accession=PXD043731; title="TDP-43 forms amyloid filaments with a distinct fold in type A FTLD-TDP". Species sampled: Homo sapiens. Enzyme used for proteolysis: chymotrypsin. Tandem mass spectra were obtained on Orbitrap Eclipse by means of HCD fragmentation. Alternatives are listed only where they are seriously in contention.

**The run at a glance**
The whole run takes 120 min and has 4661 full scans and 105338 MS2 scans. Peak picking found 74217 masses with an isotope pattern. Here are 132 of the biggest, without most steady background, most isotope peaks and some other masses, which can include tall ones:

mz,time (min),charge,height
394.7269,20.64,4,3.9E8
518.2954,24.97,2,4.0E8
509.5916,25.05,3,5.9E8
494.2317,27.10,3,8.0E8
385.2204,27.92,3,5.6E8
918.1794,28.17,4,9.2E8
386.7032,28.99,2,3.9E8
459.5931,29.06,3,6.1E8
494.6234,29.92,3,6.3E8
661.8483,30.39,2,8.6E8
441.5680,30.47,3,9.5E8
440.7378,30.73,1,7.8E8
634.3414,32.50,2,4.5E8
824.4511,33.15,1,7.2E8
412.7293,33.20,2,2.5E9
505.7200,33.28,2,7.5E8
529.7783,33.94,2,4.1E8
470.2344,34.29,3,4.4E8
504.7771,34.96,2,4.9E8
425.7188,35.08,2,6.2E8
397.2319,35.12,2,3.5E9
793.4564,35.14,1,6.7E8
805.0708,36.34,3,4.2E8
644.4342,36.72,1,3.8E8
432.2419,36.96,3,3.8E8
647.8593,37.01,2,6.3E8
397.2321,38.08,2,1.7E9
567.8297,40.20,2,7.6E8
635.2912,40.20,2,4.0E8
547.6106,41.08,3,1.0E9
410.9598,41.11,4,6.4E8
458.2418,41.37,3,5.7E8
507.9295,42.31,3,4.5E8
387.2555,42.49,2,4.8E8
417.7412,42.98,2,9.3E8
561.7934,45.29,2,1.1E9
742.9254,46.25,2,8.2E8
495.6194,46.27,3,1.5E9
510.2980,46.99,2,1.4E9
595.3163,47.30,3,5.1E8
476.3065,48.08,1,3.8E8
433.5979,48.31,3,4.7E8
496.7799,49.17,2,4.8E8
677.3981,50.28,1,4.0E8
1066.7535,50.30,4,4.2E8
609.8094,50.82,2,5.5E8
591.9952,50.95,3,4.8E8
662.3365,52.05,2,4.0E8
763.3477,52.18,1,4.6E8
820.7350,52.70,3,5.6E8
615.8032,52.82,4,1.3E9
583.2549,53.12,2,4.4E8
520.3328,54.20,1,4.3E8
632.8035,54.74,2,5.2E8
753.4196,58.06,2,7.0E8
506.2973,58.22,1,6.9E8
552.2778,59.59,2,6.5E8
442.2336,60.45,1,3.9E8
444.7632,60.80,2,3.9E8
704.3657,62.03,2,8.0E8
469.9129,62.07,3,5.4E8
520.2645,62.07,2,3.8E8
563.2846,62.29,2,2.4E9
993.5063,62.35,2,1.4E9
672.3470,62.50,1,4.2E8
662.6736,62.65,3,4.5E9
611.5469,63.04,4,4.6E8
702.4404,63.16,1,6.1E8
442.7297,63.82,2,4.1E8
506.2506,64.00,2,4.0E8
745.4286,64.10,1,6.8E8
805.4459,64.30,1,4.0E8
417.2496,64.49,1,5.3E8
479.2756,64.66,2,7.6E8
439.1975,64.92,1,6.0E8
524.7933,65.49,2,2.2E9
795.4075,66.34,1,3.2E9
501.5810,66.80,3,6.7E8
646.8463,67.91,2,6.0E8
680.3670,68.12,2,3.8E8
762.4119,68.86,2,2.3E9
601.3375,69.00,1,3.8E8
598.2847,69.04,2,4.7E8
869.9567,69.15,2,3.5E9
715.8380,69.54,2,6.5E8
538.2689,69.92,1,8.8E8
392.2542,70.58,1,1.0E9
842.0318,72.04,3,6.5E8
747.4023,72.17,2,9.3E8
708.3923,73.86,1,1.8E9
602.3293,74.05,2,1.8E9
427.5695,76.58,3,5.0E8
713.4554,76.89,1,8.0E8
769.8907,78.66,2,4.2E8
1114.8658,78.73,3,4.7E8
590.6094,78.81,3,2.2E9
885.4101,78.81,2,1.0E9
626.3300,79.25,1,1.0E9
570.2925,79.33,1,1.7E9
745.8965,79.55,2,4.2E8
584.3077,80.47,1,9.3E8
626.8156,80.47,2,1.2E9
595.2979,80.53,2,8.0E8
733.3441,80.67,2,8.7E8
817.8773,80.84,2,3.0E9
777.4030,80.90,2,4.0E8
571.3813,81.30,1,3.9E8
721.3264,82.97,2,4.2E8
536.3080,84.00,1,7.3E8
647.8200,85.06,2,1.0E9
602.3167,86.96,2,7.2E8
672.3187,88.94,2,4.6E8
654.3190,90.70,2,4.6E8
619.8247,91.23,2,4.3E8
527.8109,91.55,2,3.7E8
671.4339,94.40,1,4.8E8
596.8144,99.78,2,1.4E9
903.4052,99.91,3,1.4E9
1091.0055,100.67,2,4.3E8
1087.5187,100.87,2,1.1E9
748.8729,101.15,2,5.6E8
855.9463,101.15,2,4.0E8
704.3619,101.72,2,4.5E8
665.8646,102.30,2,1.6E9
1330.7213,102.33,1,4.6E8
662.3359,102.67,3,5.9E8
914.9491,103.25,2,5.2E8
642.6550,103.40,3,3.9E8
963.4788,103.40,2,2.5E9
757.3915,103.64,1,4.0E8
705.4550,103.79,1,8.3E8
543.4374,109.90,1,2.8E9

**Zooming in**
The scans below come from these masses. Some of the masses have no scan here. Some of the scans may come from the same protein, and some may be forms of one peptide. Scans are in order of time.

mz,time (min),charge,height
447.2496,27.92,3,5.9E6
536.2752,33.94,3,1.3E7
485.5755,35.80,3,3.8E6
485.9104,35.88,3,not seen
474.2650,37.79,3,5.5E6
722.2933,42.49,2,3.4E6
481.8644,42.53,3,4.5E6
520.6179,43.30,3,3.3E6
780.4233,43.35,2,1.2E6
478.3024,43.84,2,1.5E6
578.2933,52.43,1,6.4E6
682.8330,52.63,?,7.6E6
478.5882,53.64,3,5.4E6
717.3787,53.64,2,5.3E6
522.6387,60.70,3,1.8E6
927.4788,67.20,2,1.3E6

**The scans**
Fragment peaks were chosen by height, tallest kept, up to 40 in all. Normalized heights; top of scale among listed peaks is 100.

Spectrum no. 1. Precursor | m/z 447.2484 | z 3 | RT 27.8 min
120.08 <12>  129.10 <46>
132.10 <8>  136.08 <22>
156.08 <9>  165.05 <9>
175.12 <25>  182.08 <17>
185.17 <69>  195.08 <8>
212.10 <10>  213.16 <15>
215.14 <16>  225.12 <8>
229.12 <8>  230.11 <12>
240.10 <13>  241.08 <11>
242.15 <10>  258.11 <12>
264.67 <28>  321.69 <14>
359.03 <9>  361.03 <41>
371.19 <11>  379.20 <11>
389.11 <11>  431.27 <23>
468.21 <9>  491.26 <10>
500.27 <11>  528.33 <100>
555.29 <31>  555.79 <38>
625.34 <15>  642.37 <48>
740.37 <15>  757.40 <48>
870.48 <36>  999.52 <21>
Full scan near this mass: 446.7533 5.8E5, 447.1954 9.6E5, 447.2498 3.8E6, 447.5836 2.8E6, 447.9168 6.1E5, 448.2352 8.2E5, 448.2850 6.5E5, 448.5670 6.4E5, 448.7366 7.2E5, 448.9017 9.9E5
Matched peaks: 175.12 = y1, 431.27 = y4, 528.33 = y5, 264.67 = y5++, 642.37 = y6, 321.69 = y6++, 757.40 = y7, 379.20 = y7++, 870.48 = y8, 999.52 = y9, 500.27 = y9++, 213.16 = b2, 625.34 = y6-NH3, 740.37 = y7-NH3, 491.26 = y9-H2O++, 555.29 = y10-H2O++, 555.79 = y10-NH3++, 185.17 = a2, 212.10 = internal NP, 229.12 = internal LD, 230.11 = internal QE-CO, 240.10 = internal QE-H2O, 242.15 = internal LQ, 258.11 = internal QE, 371.19 = internal LQE
Possible sequences:
1. VLQELDNPGAKR (99%)
Source protein: X-ray repair cross-complementing protein 6 (XRCC6, P12956)

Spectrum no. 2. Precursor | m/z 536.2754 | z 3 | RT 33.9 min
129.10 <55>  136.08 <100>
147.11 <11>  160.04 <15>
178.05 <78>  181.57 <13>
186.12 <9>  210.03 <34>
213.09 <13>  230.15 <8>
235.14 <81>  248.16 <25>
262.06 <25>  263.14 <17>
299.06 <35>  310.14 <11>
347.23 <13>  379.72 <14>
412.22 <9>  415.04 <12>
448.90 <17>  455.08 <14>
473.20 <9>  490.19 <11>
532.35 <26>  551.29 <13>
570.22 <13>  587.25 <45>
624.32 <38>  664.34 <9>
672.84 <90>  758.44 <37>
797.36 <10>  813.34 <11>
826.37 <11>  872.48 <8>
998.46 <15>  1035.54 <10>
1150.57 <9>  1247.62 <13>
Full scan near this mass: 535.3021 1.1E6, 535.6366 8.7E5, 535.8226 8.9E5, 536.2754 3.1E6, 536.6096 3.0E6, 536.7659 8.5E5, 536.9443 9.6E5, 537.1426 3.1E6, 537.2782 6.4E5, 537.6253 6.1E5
Matched peaks: 147.11 = y1, 248.16 = y2, 347.23 = y3, 532.35 = y5, 758.44 = y7, 379.72 = y7++, 872.48 = y8, 1035.54 = y9, 1150.57 = y10, 1247.62 = y11, 624.32 = y11++, 672.84 = y12++, 448.90 = y12+++, 263.14 = b2, 129.10 = y1-H2O, 230.15 = y2-H2O, 235.14 = a2, 186.12 = internal GK, 213.09 = internal PD, 310.14 = internal PPD, 412.22 = internal PEGK, 473.20 = internal YPPD, 490.19 = internal PDYN, 587.25 = internal PPDYN, 136.08 = imm(Y)
Possible sequences:
1. VYPPDYNPEGKVTK (99%)
Source protein: X-ray repair cross-complementing protein 6 (XRCC6, P12956)

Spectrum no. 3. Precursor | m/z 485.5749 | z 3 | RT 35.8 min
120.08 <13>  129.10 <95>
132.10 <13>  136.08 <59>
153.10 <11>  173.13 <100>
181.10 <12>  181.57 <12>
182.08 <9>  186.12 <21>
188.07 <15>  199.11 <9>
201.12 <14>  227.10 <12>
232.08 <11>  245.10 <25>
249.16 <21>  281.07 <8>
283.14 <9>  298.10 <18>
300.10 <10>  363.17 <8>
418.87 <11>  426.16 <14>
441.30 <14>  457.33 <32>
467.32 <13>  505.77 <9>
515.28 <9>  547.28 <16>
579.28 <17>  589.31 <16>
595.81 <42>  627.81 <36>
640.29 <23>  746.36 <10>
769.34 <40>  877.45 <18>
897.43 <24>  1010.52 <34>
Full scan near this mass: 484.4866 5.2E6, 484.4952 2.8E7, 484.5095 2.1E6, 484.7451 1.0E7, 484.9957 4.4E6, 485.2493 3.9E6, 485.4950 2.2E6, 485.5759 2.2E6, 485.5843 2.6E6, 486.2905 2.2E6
Matched peaks: 182.08 = y1, 640.29 = y5, 769.34 = y6, 897.43 = y7, 1010.52 = y8, 505.77 = y8++, 579.28 = y9++, 627.81 = y10++, 418.87 = y10+++, 201.12 = b2, 547.28 = y9-CH4SO++, 595.81 = y10-CH4SO++, 173.13 = a2, 232.08 = internal AC[Carbamidomethyl], 245.10 = internal PM[Oxidation], 136.08 = imm(Y)
Possible sequences:
1. TVPM[Oxidation]LKEAC[Carbamidomethyl]RAY (99%)
Source protein: X-ray repair cross-complementing protein 6 (XRCC6, P12956)

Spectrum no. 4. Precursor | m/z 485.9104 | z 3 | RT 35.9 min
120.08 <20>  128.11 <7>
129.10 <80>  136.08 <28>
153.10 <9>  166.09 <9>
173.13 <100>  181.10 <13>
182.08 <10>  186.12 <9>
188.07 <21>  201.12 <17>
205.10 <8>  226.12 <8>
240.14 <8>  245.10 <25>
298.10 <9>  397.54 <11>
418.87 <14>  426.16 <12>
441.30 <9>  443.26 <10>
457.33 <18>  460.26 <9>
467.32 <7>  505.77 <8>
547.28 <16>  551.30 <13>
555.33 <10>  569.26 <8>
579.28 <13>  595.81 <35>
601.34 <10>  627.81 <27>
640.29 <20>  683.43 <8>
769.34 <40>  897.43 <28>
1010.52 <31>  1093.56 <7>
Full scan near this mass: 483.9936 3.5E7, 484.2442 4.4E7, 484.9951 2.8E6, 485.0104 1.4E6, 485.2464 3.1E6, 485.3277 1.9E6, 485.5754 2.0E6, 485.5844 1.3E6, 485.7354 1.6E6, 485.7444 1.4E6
Matched peaks: 182.08 = y1, 569.26 = y4, 640.29 = y5, 769.34 = y6, 897.43 = y7, 1010.52 = y8, 505.77 = y8++, 579.28 = y9++, 627.81 = y10++, 418.87 = y10+++, 201.12 = b2, 1093.56 = y9-CH4SO, 547.28 = y9-CH4SO++, 595.81 = y10-CH4SO++, 173.13 = a2, 245.10 = internal PM[Oxidation], 136.08 = imm(Y)
Possible sequences:
1. TVPM[Oxidation]LKEAC[Carbamidomethyl]RAY with an M+1 precursor (98%)
Source protein: X-ray repair cross-complementing protein 6 (XRCC6, P12956)

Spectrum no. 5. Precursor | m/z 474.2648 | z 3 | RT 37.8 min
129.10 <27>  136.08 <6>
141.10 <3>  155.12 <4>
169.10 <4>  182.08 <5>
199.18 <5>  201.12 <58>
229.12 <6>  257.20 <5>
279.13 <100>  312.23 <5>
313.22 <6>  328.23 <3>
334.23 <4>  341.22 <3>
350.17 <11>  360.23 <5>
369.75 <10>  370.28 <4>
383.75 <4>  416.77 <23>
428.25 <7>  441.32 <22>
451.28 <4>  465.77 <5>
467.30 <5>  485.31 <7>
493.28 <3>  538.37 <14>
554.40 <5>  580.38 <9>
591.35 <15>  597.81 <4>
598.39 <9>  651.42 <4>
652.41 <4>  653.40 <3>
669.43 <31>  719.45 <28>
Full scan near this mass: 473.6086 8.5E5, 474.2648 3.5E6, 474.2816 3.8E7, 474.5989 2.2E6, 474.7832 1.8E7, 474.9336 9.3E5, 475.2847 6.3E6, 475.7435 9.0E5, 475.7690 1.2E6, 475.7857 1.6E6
Matched peaks: 182.08 = y1, 597.81 = y10++, 199.18 = a2, 136.08 = imm(Y)
Possible sequences:
1. LLPSDTKRSQIY (60%)
Source protein: X-ray repair cross-complementing protein 6 (XRCC6, P12956), if the peptide is right

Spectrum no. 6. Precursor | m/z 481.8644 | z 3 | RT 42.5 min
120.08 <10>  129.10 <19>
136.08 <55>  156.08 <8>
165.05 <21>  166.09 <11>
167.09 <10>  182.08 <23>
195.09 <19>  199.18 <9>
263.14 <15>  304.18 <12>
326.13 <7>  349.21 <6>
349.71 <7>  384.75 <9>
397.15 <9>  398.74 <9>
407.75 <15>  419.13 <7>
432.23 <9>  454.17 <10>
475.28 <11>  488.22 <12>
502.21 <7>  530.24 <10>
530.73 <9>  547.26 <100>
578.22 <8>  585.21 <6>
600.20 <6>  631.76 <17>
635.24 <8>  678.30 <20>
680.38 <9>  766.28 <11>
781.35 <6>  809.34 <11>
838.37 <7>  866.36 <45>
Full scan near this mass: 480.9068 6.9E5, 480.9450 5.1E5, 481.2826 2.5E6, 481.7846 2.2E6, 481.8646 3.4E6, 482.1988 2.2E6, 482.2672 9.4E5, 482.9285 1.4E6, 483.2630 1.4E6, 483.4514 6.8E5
Matched peaks: 182.08 = y1, 578.22 = y5, 635.24 = y6, 766.28 = y7, 304.18 = b2, 432.23 = b3, 547.26 = b4, 678.30 = b5, 809.34 = b6, 866.36 = b7, 502.21 = b8++, 530.73 = b9++, 631.76 = b11++, 530.24 = b4-NH3, 781.35 = a6, 838.37 = a7, 167.09 = internal GH-CO, 195.09 = internal GH, 326.13 = internal MGH, 397.15 = internal HGSD, 120.08 = imm(F), 136.08 = imm(Y)
Possible sequences:
1. RFQDMMGHGSDY (99%)
Source protein: X-ray repair cross-complementing protein 6 (XRCC6, P12956)

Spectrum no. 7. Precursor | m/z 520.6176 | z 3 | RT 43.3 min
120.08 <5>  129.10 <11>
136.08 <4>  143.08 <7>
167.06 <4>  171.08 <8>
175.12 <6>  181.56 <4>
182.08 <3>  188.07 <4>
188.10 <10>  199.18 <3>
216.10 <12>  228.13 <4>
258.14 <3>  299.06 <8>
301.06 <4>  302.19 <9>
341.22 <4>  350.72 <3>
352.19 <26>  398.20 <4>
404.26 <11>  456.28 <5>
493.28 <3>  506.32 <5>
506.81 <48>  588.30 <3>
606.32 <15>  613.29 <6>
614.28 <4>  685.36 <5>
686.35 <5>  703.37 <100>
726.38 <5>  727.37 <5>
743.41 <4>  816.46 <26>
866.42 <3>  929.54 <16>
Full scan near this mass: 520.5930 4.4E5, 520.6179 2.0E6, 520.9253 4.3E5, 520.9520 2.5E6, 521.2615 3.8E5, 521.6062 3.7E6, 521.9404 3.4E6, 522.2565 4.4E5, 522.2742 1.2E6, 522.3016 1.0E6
Matched peaks: 175.12 = y1, 404.26 = y3, 606.32 = y5, 703.37 = y6, 352.19 = y6++, 816.46 = y7, 929.54 = y8, 216.10 = b2, 685.36 = y6-H2O, 686.35 = y6-NH3, 613.29 = b7-H2O, 614.28 = b7-NH3, 726.38 = b8-H2O, 727.37 = b8-NH3, 188.10 = a2, 228.13 = internal GGL, 341.22 = internal GGLL
Possible sequences:
1. NTSTGGLLLPSDTKR (99%)
Source protein: X-ray repair cross-complementing protein 6 (XRCC6, P12956)

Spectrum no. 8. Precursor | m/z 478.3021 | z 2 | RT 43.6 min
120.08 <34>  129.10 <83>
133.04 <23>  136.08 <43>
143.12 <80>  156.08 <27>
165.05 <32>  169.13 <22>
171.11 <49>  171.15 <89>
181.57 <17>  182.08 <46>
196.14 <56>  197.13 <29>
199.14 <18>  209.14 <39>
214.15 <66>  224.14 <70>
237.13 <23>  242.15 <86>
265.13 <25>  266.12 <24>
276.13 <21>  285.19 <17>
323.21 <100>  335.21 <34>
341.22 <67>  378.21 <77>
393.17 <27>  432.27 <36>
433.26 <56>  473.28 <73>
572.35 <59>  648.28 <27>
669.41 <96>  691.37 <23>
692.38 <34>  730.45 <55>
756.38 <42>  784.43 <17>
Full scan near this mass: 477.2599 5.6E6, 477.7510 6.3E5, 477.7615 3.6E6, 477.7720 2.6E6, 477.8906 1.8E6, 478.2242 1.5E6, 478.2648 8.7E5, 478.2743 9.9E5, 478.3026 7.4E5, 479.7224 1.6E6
Matched peaks: 182.08 = y1, 730.45 = y6, 323.21 = b3, 136.08 = imm(Y)
Possible sequences:
1. KPPPIKLY (40%)
Source protein: X-ray repair cross-complementing protein 6 (XRCC6, P12956), if the peptide is right

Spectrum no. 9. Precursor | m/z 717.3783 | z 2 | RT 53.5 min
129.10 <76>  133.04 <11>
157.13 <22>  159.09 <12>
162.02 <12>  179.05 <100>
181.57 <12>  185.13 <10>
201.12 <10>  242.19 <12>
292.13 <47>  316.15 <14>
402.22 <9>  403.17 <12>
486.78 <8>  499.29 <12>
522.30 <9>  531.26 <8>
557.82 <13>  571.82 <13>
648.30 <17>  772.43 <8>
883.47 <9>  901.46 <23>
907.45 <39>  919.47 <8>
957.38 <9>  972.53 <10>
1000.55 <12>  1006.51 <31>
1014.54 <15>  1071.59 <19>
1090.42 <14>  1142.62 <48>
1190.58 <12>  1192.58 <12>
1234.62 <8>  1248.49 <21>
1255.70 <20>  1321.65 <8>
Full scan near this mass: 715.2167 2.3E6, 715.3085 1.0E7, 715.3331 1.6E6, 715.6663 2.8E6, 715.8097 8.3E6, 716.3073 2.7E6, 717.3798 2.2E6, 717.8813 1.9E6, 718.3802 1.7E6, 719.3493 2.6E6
Matched peaks: 179.05 = y1, 292.13 = y2, 919.47 = y8, 1192.58 = y10, 242.19 = b2, 402.22 = b3, 772.43 = b6, 1000.55 = b8, 1071.59 = b9, 1142.62 = b10, 571.82 = b10++, 1255.70 = b11, 1014.54 = y9-H2O, 883.47 = b7-H2O, 157.13 = internal AL-CO, 185.13 = internal AL, 403.17 = internal C[Carbamidomethyl]LE, 531.26 = internal KC[Carbamidomethyl]LE, 133.04 = imm(C(cam))
Possible sequences:
1. IKC[Carbamidomethyl]LEKEVAALC[Carbamidomethyl] (98%)
Source protein: X-ray repair cross-complementing protein 6 (XRCC6, P12956)

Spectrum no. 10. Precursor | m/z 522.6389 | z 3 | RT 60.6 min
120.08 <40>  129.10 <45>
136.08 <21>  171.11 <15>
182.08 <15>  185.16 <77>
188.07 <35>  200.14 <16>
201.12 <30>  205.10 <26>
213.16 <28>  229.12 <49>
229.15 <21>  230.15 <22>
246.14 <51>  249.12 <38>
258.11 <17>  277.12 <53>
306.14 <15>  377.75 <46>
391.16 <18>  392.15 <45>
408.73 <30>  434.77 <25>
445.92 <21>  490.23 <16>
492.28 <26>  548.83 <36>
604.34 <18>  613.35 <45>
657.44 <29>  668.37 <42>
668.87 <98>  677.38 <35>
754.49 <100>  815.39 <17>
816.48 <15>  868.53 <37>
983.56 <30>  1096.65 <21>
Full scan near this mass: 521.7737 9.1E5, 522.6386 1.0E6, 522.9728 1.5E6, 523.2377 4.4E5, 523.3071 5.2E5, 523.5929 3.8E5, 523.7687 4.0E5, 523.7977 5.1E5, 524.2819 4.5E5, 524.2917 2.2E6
Relative to scan 1, this peptide measures about 226.17 Da heavier. The peaks in common include that scan's b2. Shifted by that mass, divided by the ion's charge: scan 1's y4 to 657.44 (y6 here), y5 to 754.49 (y7 here), y5++ to 377.75 (y7++ here), y6 to 868.53 (y8 here), y6++ to 434.77 (y8++ here).
Matched peaks: 657.44 = y6, 754.49 = y7, 377.75 = y7++, 868.53 = y8, 434.77 = y8++, 983.56 = y9, 492.28 = y9++, 1096.65 = y10, 548.83 = y10++, 613.35 = y11++, 677.38 = y12++, 213.16 = b2, 604.34 = y11-H2O++, 668.37 = y12-H2O++, 668.87 = y12-NH3++, 185.16 = a2, 200.14 = internal AK, 201.12 = internal LD-CO, 229.12 = internal LD, 258.11 = internal QE
Possible sequences:
1. VLQELDNPGAKRIL (99%)
Source protein: X-ray repair cross-complementing protein 6 (XRCC6, P12956)

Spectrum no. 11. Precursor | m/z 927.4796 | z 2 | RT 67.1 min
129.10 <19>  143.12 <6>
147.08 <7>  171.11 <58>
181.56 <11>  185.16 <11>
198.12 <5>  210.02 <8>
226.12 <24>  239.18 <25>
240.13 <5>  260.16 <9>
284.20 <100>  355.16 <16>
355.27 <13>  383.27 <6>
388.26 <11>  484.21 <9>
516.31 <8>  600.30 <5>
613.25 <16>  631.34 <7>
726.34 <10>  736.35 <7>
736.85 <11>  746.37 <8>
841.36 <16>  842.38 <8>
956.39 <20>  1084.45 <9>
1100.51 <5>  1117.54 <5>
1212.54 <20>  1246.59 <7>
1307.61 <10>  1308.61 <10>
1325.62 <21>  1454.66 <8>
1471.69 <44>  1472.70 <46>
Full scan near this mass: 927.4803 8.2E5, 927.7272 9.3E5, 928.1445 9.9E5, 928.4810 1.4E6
Matched peaks: 147.08 = y1, 260.16 = y2, 388.26 = y3, 516.31 = y4, 631.34 = y5, 746.37 = y6, 1117.54 = y9, 1246.59 = y10, 1471.69 = y12, 736.35 = y12++, 171.11 = b2, 284.20 = b3, 383.27 = b4, 1100.51 = y9-NH3, 1454.66 = y12-NH3, 143.12 = a2, 355.27 = a4, 198.12 = internal PQ-CO, 226.12 = internal PQ, 355.16 = internal PQE, 484.21 = internal PQEE, 613.25 = internal PQEEE, 726.34 = internal PQEEEL, 736.85 = y12++ 13C, 1472.70 = y12 13C
Possible sequences:
1. VALVPQEEELDDQKIQ (99%)
Source protein: X-ray repair cross-complementing protein 6 (XRCC6, P12956)

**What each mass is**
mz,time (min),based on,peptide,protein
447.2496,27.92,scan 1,VLQELDNPGAKR,XRCC6
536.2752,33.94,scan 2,VYPPDYNPEGKVTK,XRCC6
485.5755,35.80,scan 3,TVPM[Oxidation]LKEAC[Carbamidomethyl]RAY,XRCC6
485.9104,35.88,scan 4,TVPM[Oxidation]LKEAC[Carbamidomethyl]RAY with an M+1 precursor,XRCC6
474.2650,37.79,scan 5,LLPSDTKRSQIY (uncertain),"XRCC6, if the peptide is right"
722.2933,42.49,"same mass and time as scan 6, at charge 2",RFQDMMGHGSDY,XRCC6
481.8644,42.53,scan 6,RFQDMMGHGSDY,XRCC6
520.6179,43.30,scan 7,NTSTGGLLLPSDTKR,XRCC6
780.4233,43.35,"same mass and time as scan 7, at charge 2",NTSTGGLLLPSDTKR,XRCC6
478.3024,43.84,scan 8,KPPPIKLY (only a guess),"XRCC6, if the peptide is right"
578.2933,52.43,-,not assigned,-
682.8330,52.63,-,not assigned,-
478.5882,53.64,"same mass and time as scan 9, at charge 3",IKC[Carbamidomethyl]LEKEVAALC[Carbamidomethyl],XRCC6
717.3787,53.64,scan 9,IKC[Carbamidomethyl]LEKEVAALC[Carbamidomethyl],XRCC6
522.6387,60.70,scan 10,VLQELDNPGAKRIL,XRCC6
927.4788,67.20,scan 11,VALVPQEEELDDQKIQ,XRCC6

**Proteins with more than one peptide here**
- Scans 1, 2, 3, 4, 6, 7, 9, 10 and 11: 8 peptides of X-ray repair cross-complementing protein 6 (XRCC6, P12956). These scans cover residues 104-117, 130-141, 304-318, 387-398, 411-426, 529-542 and 577-588 of its 609 residues. Scans 5 and 8 may belong here too.